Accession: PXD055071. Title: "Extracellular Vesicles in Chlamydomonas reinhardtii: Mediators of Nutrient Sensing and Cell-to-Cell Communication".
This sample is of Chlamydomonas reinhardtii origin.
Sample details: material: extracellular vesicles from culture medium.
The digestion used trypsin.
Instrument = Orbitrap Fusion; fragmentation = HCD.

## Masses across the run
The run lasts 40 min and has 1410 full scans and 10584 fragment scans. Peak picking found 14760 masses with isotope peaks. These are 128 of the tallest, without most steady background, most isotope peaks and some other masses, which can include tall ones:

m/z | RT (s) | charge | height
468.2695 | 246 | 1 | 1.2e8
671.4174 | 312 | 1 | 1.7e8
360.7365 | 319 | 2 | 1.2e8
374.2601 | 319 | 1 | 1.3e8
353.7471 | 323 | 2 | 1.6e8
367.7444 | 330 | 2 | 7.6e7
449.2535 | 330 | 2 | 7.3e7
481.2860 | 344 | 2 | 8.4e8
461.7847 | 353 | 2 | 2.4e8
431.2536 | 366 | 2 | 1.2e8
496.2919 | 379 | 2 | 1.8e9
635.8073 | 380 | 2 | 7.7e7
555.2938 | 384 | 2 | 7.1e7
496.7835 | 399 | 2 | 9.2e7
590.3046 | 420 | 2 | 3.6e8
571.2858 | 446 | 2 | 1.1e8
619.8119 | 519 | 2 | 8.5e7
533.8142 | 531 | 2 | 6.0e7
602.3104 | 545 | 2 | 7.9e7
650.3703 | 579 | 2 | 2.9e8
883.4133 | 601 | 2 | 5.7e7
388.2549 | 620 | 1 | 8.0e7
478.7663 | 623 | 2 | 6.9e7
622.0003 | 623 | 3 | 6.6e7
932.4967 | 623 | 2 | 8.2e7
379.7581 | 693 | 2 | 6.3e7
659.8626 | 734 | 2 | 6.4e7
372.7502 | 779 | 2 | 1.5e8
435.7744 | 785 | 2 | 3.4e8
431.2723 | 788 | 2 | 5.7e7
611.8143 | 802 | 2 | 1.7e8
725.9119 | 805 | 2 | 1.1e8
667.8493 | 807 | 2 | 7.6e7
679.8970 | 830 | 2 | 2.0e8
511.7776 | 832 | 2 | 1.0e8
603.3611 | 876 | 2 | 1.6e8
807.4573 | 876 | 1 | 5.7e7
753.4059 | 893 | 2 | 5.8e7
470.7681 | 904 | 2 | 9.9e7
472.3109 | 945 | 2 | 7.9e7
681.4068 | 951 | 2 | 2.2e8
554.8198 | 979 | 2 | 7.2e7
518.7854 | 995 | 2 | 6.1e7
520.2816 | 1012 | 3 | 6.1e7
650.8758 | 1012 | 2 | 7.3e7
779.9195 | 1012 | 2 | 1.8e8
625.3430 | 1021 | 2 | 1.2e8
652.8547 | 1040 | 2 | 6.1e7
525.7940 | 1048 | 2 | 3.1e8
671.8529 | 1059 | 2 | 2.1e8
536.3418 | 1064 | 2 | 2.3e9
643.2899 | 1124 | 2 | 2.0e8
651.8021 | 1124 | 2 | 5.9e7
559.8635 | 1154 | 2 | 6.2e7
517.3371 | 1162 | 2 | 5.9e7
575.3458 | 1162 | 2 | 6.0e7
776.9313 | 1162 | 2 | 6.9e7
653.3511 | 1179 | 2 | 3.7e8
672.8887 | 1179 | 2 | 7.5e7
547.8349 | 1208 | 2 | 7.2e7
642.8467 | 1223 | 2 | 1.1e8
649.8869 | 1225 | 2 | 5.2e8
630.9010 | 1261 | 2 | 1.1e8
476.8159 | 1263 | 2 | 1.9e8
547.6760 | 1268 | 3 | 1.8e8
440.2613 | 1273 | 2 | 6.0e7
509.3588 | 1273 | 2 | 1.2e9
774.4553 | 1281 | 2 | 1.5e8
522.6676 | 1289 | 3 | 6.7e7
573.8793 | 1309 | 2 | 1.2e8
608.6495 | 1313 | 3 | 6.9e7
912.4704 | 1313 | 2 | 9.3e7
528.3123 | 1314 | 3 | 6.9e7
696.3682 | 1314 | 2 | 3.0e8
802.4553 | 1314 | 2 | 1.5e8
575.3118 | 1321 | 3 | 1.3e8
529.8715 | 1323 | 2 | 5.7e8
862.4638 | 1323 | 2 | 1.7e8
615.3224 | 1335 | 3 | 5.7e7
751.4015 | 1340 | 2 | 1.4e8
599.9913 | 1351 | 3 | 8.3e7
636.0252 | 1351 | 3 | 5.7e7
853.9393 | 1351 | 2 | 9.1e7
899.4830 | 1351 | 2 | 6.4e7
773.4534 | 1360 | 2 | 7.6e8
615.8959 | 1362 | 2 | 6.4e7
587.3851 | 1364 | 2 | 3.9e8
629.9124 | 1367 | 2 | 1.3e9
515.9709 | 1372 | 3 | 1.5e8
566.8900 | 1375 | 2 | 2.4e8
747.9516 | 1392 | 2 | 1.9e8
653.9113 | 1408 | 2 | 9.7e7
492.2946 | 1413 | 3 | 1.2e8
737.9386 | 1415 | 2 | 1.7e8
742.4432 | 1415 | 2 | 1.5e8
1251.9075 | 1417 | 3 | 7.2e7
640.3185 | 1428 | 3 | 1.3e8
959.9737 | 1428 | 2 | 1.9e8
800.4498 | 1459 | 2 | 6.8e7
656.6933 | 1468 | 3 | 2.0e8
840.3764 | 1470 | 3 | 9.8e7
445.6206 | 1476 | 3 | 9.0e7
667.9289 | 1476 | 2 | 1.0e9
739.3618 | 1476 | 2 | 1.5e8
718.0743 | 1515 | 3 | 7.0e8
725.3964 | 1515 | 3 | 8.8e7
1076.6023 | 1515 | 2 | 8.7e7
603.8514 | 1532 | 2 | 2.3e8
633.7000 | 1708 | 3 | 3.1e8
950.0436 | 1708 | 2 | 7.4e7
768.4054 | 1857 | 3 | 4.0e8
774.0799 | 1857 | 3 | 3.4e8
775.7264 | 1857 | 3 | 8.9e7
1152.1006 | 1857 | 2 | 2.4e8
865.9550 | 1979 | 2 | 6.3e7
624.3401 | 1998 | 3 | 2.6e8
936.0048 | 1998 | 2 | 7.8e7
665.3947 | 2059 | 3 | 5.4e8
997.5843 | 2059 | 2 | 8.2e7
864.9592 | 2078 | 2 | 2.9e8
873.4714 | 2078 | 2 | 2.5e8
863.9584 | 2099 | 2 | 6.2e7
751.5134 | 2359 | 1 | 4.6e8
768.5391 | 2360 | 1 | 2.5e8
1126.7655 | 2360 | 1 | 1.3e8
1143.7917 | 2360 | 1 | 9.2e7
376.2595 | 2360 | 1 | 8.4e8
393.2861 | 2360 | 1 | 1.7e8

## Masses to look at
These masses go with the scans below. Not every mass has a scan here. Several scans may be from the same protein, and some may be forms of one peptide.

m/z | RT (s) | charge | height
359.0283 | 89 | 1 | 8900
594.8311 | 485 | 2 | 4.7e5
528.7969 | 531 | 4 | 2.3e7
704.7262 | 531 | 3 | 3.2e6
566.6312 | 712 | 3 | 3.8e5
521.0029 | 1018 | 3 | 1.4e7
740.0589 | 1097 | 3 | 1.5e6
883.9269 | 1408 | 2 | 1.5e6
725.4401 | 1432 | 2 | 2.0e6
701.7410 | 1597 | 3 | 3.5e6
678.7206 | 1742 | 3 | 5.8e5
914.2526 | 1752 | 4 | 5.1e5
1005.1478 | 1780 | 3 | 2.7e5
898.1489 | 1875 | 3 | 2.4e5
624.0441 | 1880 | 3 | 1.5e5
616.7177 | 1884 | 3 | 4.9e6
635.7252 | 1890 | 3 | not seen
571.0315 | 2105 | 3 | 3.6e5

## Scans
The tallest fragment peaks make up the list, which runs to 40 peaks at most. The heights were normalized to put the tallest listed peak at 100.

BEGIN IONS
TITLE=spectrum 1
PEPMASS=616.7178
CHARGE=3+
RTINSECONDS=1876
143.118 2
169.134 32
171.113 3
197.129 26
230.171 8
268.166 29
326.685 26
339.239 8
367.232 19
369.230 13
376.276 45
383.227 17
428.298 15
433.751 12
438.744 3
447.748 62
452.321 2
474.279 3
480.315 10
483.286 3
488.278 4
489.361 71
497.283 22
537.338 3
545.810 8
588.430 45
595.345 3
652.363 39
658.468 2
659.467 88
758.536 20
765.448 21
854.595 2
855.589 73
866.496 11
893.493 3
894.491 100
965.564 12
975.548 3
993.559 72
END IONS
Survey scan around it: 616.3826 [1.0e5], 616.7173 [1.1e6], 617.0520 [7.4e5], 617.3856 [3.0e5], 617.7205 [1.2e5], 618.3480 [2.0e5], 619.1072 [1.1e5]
Suggested sequence: [TMT6plex]-HLGDLEVPVAVLK[TMT6plex]
Posterior probability: 99%
From: Ion transport domain-containing protein (CHLRE_10g434600v5, A0A2K3DA34)
Fragment assignments:
| m/z | ion |
|---|---|
| 376.276 | y1 |
| 489.361 | y2 |
| 588.430 | y3 |
| 659.467 | y4 |
| 758.536 | y5 |
| 855.589 | y6 |
| 428.298 | y6++ |
| 367.232 | b1 |
| 480.315 | b2 |
| 537.338 | b3 |
| 652.363 | b4 |
| 326.685 | b4++ |
| 765.448 | b5 |
| 383.227 | b5++ |
| 894.491 | b6 |
| 447.748 | b6++ |
| 993.559 | b7 |
| 497.283 | b7++ |
| 545.810 | b8++ |
| 595.345 | b9++ |
| 438.744 | b6-H2O++ |
| 975.548 | b7-H2O |
| 488.278 | b7-H2O++ |
| 339.239 | a1 |
| 452.321 | a2 |
| 866.496 | a6 |
| 965.564 | a7 |
| 143.118 | int LG-CO |
| 169.134 | int VP-CO |
| 171.113 | int LG |
| 197.129 | int VP |
| 268.166 | int PVA |
| 230.171 | intact tag |

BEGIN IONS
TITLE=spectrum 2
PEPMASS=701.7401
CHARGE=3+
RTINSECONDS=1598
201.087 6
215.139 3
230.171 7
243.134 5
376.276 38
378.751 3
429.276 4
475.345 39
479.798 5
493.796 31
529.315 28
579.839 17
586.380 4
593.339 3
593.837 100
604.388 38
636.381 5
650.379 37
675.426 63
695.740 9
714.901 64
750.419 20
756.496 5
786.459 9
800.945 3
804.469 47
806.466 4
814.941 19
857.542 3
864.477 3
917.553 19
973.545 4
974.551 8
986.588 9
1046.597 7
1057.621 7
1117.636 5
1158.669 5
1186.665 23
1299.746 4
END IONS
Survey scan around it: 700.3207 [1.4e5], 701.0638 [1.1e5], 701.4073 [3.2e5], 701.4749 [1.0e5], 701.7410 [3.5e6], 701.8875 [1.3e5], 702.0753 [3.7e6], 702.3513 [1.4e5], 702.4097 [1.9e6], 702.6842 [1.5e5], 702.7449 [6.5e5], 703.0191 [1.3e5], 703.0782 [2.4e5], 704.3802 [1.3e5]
Suggested sequence: [TMT6plex]-RGSILTEAELEAEVK[TMT6plex]
Posterior probability: 99%
From: Ion transport domain-containing protein (CHLRE_10g434600v5, A0A2K3DA34)
Fragment assignments:
| m/z | ion |
|---|---|
| 376.276 | y1 |
| 475.345 | y2 |
| 604.388 | y3 |
| 675.426 | y4 |
| 804.469 | y5 |
| 917.553 | y6 |
| 1046.597 | y7 |
| 1117.636 | y8 |
| 756.496 | b5 |
| 378.751 | b5++ |
| 857.542 | b6 |
| 429.276 | b6++ |
| 986.588 | b7 |
| 493.796 | b7++ |
| 1057.621 | b8 |
| 529.315 | b8++ |
| 1186.665 | b9 |
| 593.837 | b9++ |
| 1299.746 | b10 |
| 650.379 | b10++ |
| 714.901 | b11++ |
| 750.419 | b12++ |
| 814.941 | b13++ |
| 864.477 | b14++ |
| 586.380 | y3-H2O |
| 786.459 | y5-H2O |
| 1158.669 | a9 |
| 695.740 | parent-H2O+++ |
| 201.087 | int EA |
| 215.139 | int LT |
| 243.134 | int EL |
| 230.171 | intact tag |

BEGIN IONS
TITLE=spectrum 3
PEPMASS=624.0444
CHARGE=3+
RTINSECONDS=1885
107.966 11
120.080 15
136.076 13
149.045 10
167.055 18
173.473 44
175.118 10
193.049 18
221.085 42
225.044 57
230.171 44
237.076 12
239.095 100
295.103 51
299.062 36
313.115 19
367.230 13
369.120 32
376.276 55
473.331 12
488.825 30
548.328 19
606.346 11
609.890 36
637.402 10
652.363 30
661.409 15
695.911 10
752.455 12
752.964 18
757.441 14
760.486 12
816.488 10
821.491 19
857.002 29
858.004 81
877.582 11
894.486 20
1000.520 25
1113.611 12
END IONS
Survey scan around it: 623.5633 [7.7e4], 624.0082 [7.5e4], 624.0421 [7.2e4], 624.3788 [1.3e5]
Suggested sequence: unknown

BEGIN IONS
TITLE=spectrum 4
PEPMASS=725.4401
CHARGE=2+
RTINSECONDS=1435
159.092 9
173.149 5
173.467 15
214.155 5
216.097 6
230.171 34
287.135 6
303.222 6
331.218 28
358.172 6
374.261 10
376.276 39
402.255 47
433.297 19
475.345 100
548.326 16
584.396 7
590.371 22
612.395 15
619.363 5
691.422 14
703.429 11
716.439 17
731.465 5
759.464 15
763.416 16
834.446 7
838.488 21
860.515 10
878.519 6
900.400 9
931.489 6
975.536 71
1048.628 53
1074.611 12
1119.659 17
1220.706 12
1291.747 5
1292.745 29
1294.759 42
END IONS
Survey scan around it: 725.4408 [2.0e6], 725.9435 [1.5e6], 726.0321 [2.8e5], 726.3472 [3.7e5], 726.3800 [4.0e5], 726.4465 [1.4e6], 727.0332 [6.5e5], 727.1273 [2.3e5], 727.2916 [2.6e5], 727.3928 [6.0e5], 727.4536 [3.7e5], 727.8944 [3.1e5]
Suggested sequence: [TMT6plex]-TAPIFTN[Deamidated]VK[TMT6plex]
Posterior probability: 99%
From: Ion transport domain-containing protein (CHLRE_10g434600v5, A0A2K3DA34)
Fragment assignments:
| m/z | ion |
|---|---|
| 376.276 | y1 |
| 475.345 | y2 |
| 590.371 | y3 |
| 691.422 | y4 |
| 838.488 | y5 |
| 1048.628 | y7 |
| 1119.659 | y8 |
| 331.218 | b1 |
| 402.255 | b2 |
| 612.395 | b4 |
| 759.464 | b5 |
| 860.515 | b6 |
| 975.536 | b7 |
| 1074.611 | b8 |
| 303.222 | a1 |
| 374.261 | a2 |
| 584.396 | a4 |
| 731.465 | a5 |
| 716.439 | parent-H2O++ |
| 230.171 | intact tag |

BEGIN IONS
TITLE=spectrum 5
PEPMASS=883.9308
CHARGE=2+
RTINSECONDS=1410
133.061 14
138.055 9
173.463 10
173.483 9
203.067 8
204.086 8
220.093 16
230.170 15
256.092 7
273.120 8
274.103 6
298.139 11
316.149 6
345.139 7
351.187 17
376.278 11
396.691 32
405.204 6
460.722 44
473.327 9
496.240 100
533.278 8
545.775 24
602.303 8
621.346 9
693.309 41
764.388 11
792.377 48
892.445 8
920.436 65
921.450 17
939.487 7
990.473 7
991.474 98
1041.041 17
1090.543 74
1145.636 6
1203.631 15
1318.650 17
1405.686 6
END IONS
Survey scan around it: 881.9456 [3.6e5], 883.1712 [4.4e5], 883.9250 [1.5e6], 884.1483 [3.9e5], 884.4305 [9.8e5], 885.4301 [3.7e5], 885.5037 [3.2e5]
Suggested sequence: [TMT6plex]-SSEC[Carbamidomethyl]VQAVLDSAASN
Posterior probability: 90%
From: Ion transport domain-containing protein (CHLRE_10g434600v5, A0A2K3DA34)
Fragment assignments:
| m/z | ion |
|---|---|
| 133.061 | y1 |
| 220.093 | y2 |
| 533.278 | b3 |
| 693.309 | b4 |
| 792.377 | b5 |
| 920.436 | b6 |
| 991.474 | b7 |
| 1090.543 | b8 |
| 1203.631 | b9 |
| 1318.650 | b10 |
| 1405.686 | b11 |
| 203.067 | y2-NH3 |
| 273.120 | y3-H2O |
| 274.103 | y3-NH3 |
| 345.139 | y4-NH3 |
| 892.445 | a6 |
| 298.139 | int LDS-H2O |
| 316.149 | int LDS |
| 230.170 | intact tag |

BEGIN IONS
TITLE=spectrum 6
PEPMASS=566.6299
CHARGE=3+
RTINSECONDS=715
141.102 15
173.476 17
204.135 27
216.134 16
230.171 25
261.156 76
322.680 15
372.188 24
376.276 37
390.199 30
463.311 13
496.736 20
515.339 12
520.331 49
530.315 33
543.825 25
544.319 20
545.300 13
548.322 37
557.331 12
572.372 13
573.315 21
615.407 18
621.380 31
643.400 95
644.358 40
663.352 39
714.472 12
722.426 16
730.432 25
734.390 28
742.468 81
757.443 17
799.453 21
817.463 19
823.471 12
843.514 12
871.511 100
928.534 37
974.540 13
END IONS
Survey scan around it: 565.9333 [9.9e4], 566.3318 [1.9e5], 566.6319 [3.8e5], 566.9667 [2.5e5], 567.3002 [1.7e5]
Suggested sequence: [TMT6plex]-TALGTGSM[Oxidation]ADGN[Deamidated]K[TMT6plex]
Posterior probability: 98%
From: Ion transport domain-containing protein (CHLRE_10g434600v5, A0A2K3DA34)
Fragment assignments:
| m/z | ion |
|---|---|
| 376.276 | y1 |
| 548.322 | y3 |
| 663.352 | y4 |
| 734.390 | y5 |
| 515.339 | b3 |
| 730.432 | b6 |
| 817.463 | b7 |
| 530.315 | y3-H2O |
| 799.453 | b7-H2O |
| 545.300 | parent-CH4SO+++ |
| 230.171 | intact tag |

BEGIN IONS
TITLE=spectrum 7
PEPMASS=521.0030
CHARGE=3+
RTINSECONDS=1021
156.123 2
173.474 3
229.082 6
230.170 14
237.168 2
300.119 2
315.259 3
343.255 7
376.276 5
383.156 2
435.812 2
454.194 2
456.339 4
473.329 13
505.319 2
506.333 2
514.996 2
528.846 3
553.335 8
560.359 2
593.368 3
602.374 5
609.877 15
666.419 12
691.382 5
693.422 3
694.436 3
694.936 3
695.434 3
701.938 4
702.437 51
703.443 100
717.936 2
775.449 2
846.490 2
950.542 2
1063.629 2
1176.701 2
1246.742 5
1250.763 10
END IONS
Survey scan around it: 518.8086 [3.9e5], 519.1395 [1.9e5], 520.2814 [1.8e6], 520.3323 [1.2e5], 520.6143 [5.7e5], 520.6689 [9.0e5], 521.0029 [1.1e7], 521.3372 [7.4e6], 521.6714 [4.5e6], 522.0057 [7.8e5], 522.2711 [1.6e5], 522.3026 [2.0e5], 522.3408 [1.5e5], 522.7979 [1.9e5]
Suggested sequence: [TMT6plex]-LLGK[TMT6plex]GEEK[TMT6plex]
Posterior probability: 99%
From: Ion transport domain-containing protein (CHLRE_10g434600v5, A0A2K3DA34)
Fragment assignments:
| m/z | ion |
|---|---|
| 376.276 | y1 |
| 505.319 | y2 |
| 691.382 | y4 |
| 553.335 | y6++ |
| 609.877 | y7++ |
| 343.255 | b1 |
| 456.339 | b2 |
| 435.812 | b4++ |
| 528.846 | b6++ |
| 593.368 | b7++ |
| 315.259 | a1 |
| 514.996 | parent-H2O+++ |
| 230.170 | intact tag |

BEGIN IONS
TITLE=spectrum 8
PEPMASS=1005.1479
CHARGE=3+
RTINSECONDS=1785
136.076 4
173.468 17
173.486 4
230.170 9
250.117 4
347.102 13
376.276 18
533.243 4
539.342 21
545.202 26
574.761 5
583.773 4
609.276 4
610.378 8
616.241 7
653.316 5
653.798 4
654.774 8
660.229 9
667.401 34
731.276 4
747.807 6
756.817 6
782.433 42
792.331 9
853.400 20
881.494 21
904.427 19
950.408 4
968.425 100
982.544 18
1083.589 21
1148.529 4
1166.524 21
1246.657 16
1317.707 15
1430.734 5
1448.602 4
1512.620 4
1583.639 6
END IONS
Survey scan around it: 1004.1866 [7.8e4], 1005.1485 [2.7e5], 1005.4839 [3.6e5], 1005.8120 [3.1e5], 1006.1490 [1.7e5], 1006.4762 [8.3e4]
Suggested sequence: [TMT6plex]-M[Oxidation]EFEADPTC[Carbamidomethyl]ADALAYTTVDGAYK[TMT6plex]
Posterior probability: 99%
From: a variant or close relative of Pherophorin domain-containing protein (CHLRE_11g481600v5, A8J788)
Fragment assignments:
| m/z | ion |
|---|---|
| 376.276 | y1 |
| 539.342 | y2 |
| 610.378 | y3 |
| 667.401 | y4 |
| 782.433 | y5 |
| 881.494 | y6 |
| 982.544 | y7 |
| 1083.589 | y8 |
| 1246.657 | y9 |
| 1317.707 | y10 |
| 653.316 | b3 |
| 853.400 | b5 |
| 968.425 | b6 |
| 1166.524 | b8 |
| 1512.620 | b11 |
| 1583.639 | b12 |
| 904.427 | b6-CH4SO |
| 950.408 | b6-H2O |
| 1148.529 | b8-H2O |
| 347.102 | int C[Carbamidomethyl]AD |
| 545.202 | int PTC[Carbamidomethyl]AD |
| 616.241 | int PTC[Carbamidomethyl]ADA |
| 136.076 | imm. Y |
| 230.170 | intact tag |

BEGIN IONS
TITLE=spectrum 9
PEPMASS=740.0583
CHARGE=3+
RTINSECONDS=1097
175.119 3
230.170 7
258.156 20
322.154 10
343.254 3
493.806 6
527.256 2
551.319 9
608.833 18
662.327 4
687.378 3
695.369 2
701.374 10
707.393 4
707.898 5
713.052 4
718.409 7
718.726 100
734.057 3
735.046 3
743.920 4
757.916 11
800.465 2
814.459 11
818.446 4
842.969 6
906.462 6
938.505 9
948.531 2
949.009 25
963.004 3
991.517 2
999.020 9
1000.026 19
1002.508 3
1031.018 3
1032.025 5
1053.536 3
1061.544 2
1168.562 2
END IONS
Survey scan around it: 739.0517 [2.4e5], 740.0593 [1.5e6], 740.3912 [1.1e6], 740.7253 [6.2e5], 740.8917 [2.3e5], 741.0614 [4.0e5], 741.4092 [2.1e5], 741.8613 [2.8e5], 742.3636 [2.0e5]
Suggested sequence: [TMT6plex]-LGGGK[TMT6plex]DDDGQLLGPDM[Oxidation]R
Posterior probability: 99%
From: Ion transport domain-containing protein (CHLRE_10g434600v5, A0A2K3DA34)
Fragment assignments:
| m/z | ion |
|---|---|
| 175.119 | y1 |
| 322.154 | y2 |
| 1002.508 | y9 |
| 343.254 | b1 |
| 493.806 | b6++ |
| 551.319 | b7++ |
| 608.833 | b8++ |
| 701.374 | b10++ |
| 757.916 | b11++ |
| 814.459 | b12++ |
| 842.969 | b13++ |
| 949.009 | b15++ |
| 258.156 | y2-CH4SO |
| 527.256 | y5-CH4SO |
| 938.505 | y9-CH4SO |
| 1053.536 | y10-CH4SO |
| 1168.562 | y11-CH4SO |
| 718.726 | parent-CH4SO+++ |
| 734.057 | parent-H2O+++ |
| 230.170 | intact tag |

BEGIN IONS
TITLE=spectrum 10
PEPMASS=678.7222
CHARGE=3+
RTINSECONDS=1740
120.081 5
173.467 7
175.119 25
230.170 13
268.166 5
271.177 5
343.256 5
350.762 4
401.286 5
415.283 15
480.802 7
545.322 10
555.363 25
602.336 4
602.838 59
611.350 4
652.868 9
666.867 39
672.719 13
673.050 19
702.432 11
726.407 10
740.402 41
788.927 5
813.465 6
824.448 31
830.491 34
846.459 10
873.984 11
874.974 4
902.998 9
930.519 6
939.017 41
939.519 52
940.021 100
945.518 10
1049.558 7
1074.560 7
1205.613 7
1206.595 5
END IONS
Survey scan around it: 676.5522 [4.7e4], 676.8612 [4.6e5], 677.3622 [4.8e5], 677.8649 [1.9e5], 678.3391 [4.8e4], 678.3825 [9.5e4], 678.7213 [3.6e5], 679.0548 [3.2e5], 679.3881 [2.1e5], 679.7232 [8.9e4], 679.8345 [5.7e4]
Suggested sequence: [TMT6plex]-LK[TMT6plex]EMEDQFPAVIR
Posterior probability: 99%
From: Ion transport domain-containing protein (CHLRE_10g434600v5, A0A2K3DA34)
Fragment assignments:
| m/z | ion |
|---|---|
| 175.119 | y1 |
| 555.363 | y5 |
| 702.432 | y6 |
| 830.491 | y7 |
| 945.518 | y8 |
| 1074.560 | y9 |
| 1205.613 | y10 |
| 846.459 | y12++ |
| 343.256 | b1 |
| 350.762 | b2++ |
| 415.283 | b3++ |
| 480.802 | b4++ |
| 545.322 | b5++ |
| 602.838 | b6++ |
| 666.867 | b7++ |
| 740.402 | b8++ |
| 788.927 | b9++ |
| 824.448 | b10++ |
| 873.984 | b11++ |
| 930.519 | b12++ |
| 271.177 | y2-NH3 |
| 813.465 | y7-NH3 |
| 672.719 | parent-H2O+++ |
| 673.050 | parent-NH3+++ |
| 268.166 | int PAV |
| 120.081 | imm. F |
| 230.170 | intact tag |

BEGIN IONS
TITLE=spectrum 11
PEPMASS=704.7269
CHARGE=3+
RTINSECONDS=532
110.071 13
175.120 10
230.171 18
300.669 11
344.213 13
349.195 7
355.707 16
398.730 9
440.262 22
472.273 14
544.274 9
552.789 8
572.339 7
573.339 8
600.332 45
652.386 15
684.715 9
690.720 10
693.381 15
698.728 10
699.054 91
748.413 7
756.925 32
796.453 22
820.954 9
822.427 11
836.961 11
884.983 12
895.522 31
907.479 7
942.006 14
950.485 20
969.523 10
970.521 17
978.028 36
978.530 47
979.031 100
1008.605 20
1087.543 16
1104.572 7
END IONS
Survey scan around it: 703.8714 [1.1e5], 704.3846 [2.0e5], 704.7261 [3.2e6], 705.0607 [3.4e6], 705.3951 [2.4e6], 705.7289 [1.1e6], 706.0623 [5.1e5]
Suggested sequence: [TMT6plex]-NQQPVVIHQENRPAPR
Posterior probability: 99%
From: Ion transport domain-containing protein (CHLRE_10g434600v5, A0A2K3DA34)
Fragment assignments:
| m/z | ion |
|---|---|
| 175.120 | y1 |
| 440.262 | y4 |
| 355.707 | y6++ |
| 1104.572 | y9 |
| 552.789 | y9++ |
| 756.925 | y13++ |
| 820.954 | y14++ |
| 884.983 | y15++ |
| 344.213 | b1 |
| 472.273 | b2 |
| 600.332 | b3 |
| 796.453 | b5 |
| 895.522 | b6 |
| 1008.605 | b7 |
| 573.339 | b8++ |
| 836.961 | b12++ |
| 969.523 | b15++ |
| 693.381 | y6-NH3 |
| 822.427 | y7-NH3 |
| 950.485 | y8-NH3 |
| 1087.543 | y9-NH3 |
| 544.274 | y9-NH3++ |
| 748.413 | y13-NH3++ |
| 572.339 | a3 |
| 698.728 | parent-H2O+++ |
| 699.054 | parent-NH3+++ |
| 110.071 | imm. H |
| 230.171 | intact tag |

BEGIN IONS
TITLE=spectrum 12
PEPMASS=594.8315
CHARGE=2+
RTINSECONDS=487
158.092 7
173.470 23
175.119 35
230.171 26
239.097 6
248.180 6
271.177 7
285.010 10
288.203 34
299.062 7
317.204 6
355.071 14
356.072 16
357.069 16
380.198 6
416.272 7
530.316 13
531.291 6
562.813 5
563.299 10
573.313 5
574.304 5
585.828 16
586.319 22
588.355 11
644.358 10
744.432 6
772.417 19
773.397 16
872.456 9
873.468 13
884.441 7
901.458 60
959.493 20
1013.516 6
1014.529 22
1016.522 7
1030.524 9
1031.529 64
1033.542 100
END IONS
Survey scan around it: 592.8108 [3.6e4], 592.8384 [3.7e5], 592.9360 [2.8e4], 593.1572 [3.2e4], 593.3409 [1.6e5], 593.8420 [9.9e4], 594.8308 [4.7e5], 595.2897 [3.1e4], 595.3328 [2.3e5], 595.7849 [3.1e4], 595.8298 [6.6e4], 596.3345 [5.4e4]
Suggested sequence: [TMT6plex]-SVNNQELR
Posterior probability: 99%
From: Ion transport domain-containing protein (CHLRE_10g434600v5, A0A2K3DA34)
Fragment assignments:
| m/z | ion |
|---|---|
| 175.119 | y1 |
| 288.203 | y2 |
| 773.397 | y6 |
| 872.456 | y7 |
| 317.204 | b1 |
| 416.272 | b2 |
| 530.316 | b3 |
| 644.358 | b4 |
| 772.417 | b5 |
| 901.458 | b6 |
| 158.092 | y1-NH3 |
| 271.177 | y2-NH3 |
| 884.441 | b6-NH3 |
| 873.468 | a6 |
| 585.828 | parent-H2O++ |
| 586.319 | parent-NH3++ |
| 230.171 | intact tag |

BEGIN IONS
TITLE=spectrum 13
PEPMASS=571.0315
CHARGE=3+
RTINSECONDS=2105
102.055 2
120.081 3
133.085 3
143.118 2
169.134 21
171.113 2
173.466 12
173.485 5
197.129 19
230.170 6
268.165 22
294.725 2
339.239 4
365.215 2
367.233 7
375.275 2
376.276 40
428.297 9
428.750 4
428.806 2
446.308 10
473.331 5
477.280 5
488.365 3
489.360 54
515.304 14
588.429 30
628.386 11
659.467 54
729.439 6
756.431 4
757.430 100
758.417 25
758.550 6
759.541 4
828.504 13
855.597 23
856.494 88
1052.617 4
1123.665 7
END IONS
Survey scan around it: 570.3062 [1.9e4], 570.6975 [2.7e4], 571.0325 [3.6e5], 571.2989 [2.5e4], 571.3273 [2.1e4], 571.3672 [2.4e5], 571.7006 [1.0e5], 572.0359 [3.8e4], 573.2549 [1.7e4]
Relative to scan 1, this peptide measures about 137.06 Da lighter. Recurring here: scan 1's y1, y2, y3, y4, y6 and y6++. Moved by the same mass: scan 1's b4 to 515.304 (b3 here), b5 to 628.386 (b4 here), b6 to 757.430 (b5 here), b7 to 856.494 (b6 here).
Suggested sequence: [TMT6plex]-LGDLEVPVAVLK[TMT6plex]
Posterior probability: 99%
From: Ion transport domain-containing protein (CHLRE_10g434600v5, A0A2K3DA34)
Fragment assignments:
| m/z | ion |
|---|---|
| 376.276 | y1 |
| 489.360 | y2 |
| 588.429 | y3 |
| 659.467 | y4 |
| 855.597 | y6 |
| 428.297 | y6++ |
| 515.304 | b3 |
| 628.386 | b4 |
| 757.430 | b5 |
| 856.494 | b6 |
| 1052.617 | b8 |
| 1123.665 | b9 |
| 729.439 | a5 |
| 828.504 | a6 |
| 143.118 | int VA-CO |
| 169.134 | int VP-CO |
| 171.113 | int VA |
| 197.129 | int VP |
| 268.165 | int PVA |
| 367.233 | int VPVA |
| 102.055 | imm. E |
| 230.170 | intact tag |

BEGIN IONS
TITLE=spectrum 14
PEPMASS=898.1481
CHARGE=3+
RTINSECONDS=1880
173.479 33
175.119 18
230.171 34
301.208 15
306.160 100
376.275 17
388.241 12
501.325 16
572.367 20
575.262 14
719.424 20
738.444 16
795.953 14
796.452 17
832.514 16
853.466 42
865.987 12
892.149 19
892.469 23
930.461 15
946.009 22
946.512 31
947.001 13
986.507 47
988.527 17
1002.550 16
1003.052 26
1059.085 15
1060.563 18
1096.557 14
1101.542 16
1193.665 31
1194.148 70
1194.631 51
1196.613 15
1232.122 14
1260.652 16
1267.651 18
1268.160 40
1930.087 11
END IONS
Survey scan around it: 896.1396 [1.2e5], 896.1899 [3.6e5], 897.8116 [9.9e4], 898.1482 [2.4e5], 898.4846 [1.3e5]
Suggested sequence: [TMT6plex]-ASLAFLGGGK[TMT6plex]DDDGQLLGPDMR as its M+1 isotope
Posterior probability: 99%
From: Ion transport domain-containing protein (CHLRE_10g434600v5, A0A2K3DA34)
Fragment assignments:
| m/z | ion |
|---|---|
| 175.119 | y1 |
| 306.160 | y2 |
| 575.262 | y5 |
| 986.507 | y9 |
| 1101.542 | y10 |
| 930.461 | y16++ |
| 301.208 | b1 |
| 388.241 | b2 |
| 501.325 | b3 |
| 572.367 | b4 |
| 719.424 | b5 |
| 832.514 | b6 |
| 738.444 | b11++ |
| 795.953 | b12++ |
| 853.466 | b13++ |
| 946.009 | b15++ |
| 1002.550 | b16++ |
| 1059.085 | b17++ |
| 892.149 | parent-NH3+++ |
| 230.171 | intact tag |
| 796.452 | b12++ iso1 |
| 946.512 | b15++ iso1 |
| 1003.052 | b16++ iso1 |

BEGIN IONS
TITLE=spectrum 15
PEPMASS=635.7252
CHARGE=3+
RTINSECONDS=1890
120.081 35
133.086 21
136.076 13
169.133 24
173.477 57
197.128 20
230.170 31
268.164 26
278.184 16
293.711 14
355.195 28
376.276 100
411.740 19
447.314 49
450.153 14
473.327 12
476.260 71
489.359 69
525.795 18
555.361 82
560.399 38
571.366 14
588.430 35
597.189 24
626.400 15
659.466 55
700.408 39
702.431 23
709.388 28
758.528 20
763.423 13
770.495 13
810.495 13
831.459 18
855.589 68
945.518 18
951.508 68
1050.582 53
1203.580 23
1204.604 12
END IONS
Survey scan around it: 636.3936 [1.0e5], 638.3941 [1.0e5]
Compared with scan 1, the neutral mass is about 57.02 Da heavier. Shared peaks include that scan's y1, y2, y3, y4, y5 and y6. Moved by the same mass, divided by the ion's charge: scan 1's b4 to 709.388, b4++ to 355.195, b5++ to 411.740, b6 to 951.508, b6++ to 476.260.
Suggested sequence: [TMT6plex]-H[Carbamidomethyl]LGDLEVPVAVLK[TMT6plex]
Posterior probability: 60%
Runners-up: [TMT6plex]-HLGD[Carbamidomethyl]LEVPVAVLK[TMT6plex] 15%; something else 25%
From: Ion transport domain-containing protein (CHLRE_10g434600v5, A0A2K3DA34), if the peptide is right
Fragment assignments, taking the likeliest candidate:
| m/z | ion |
|---|---|
| 376.276 | y1 |
| 489.359 | y2 |
| 588.430 | y3 |
| 659.466 | y4 |
| 758.528 | y5 |
| 855.589 | y6 |
| 709.388 | b4 |
| 355.195 | b4++ |
| 411.740 | b5++ |
| 951.508 | b6 |
| 476.260 | b6++ |
| 1050.582 | b7 |
| 525.795 | b7++ |
| 169.133 | int VP-CO |
| 197.128 | int VP |
| 268.164 | int PVA |
| 230.170 | intact tag |

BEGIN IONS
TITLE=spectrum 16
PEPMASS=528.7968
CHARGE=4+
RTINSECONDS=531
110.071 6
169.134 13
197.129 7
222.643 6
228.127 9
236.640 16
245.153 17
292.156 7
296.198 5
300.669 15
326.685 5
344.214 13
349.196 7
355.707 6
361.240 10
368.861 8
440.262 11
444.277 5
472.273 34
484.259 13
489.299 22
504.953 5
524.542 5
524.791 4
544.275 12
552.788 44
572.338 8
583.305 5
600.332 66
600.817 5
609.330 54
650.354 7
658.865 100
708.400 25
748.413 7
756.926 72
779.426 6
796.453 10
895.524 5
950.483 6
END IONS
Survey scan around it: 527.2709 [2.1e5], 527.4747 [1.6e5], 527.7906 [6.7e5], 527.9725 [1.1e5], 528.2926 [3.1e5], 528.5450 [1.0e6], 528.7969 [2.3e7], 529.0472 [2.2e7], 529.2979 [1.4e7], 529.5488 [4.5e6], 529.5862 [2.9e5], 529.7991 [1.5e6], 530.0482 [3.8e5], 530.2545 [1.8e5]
Same neutral mass as scan 11, in a different charge state and at about the same time. Recurring here: scan 11's b2, b3, b5, b6, y4, y6++, y9++ and y13++.
Suggested sequence: [TMT6plex]-NQQPVVIHQENRPAPR
Posterior probability: 99%
From: Ion transport domain-containing protein (CHLRE_10g434600v5, A0A2K3DA34)
Fragment assignments:
| m/z | ion |
|---|---|
| 440.262 | y4 |
| 355.707 | y6++ |
| 484.259 | y8++ |
| 552.788 | y9++ |
| 368.861 | y9+++ |
| 609.330 | y10++ |
| 658.865 | y11++ |
| 708.400 | y12++ |
| 756.926 | y13++ |
| 504.953 | y13+++ |
| 344.214 | b1 |
| 472.273 | b2 |
| 600.332 | b3 |
| 796.453 | b5 |
| 895.524 | b6 |
| 950.483 | y8-NH3 |
| 544.275 | y9-NH3++ |
| 600.817 | y10-NH3++ |
| 650.354 | y11-NH3++ |
| 748.413 | y13-NH3++ |
| 583.305 | b3-NH3 |
| 779.426 | b5-NH3 |
| 444.277 | a2 |
| 572.338 | a3 |
| 524.542 | parent-NH3++++ |
| 169.134 | int PV-CO |
| 197.129 | int PV |
| 296.198 | int PVV |
| 110.071 | imm. H |
| 524.791 | parent-NH3++++ iso1 |

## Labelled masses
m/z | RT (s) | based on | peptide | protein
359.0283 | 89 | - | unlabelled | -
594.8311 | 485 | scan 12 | [TMT6plex]-SVNNQELR | Ion transport domain-containing protein (A0A2K3DA34)
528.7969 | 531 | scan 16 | [TMT6plex]-NQQPVVIHQENRPAPR | Ion transport domain-containing protein (A0A2K3DA34)
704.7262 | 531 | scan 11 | [TMT6plex]-NQQPVVIHQENRPAPR | Ion transport domain-containing protein (A0A2K3DA34)
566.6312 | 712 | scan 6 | [TMT6plex]-TALGTGSM[Oxidation]ADGN[Deamidated]K[TMT6plex] | Ion transport domain-containing protein (A0A2K3DA34)
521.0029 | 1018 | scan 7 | [TMT6plex]-LLGK[TMT6plex]GEEK[TMT6plex] | Ion transport domain-containing protein (A0A2K3DA34)
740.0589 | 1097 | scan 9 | [TMT6plex]-LGGGK[TMT6plex]DDDGQLLGPDM[Oxidation]R | Ion transport domain-containing protein (A0A2K3DA34)
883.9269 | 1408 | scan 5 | [TMT6plex]-SSEC[Carbamidomethyl]VQAVLDSAASN | Ion transport domain-containing protein (A0A2K3DA34)
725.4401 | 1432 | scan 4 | [TMT6plex]-TAPIFTN[Deamidated]VK[TMT6plex] | Ion transport domain-containing protein (A0A2K3DA34)
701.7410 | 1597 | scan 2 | [TMT6plex]-RGSILTEAELEAEVK[TMT6plex] | Ion transport domain-containing protein (A0A2K3DA34)
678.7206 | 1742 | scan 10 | [TMT6plex]-LK[TMT6plex]EMEDQFPAVIR | Ion transport domain-containing protein (A0A2K3DA34)
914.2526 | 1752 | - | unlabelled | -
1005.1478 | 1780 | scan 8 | [TMT6plex]-M[Oxidation]EFEADPTC[Carbamidomethyl]ADALAYTTVDGAYK[TMT6plex] | a variant or close relative of Pherophorin domain-containing protein (A8J788)
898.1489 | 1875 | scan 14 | [TMT6plex]-ASLAFLGGGK[TMT6plex]DDDGQLLGPDMR as its M+1 isotope | Ion transport domain-containing protein (A0A2K3DA34)
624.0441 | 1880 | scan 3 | unlabelled | -
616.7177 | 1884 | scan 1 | [TMT6plex]-HLGDLEVPVAVLK[TMT6plex] | Ion transport domain-containing protein (A0A2K3DA34)
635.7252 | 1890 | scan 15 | [TMT6plex]-H[Carbamidomethyl]LGDLEVPVAVLK[TMT6plex] (uncertain) | Ion transport domain-containing protein (A0A2K3DA34), if the peptide is right
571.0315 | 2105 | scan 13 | [TMT6plex]-LGDLEVPVAVLK[TMT6plex] | Ion transport domain-containing protein (A0A2K3DA34)

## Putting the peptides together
- Scans 1, 2, 4, 5, 6, 7, 9, 10, 11, 12, 13, 14 and 16: 12 peptides of Ion transport domain-containing protein (CHLRE_10g434600v5, A0A2K3DA34). These scans cover residues 1150-1162, 1167-1188, 1242-1256, 1292-1304, 1313-1321, 1773-1785, 1793-1800, 1817-1847 and 1849-1856 of its 1857 residues. Scan 15 may belong here too.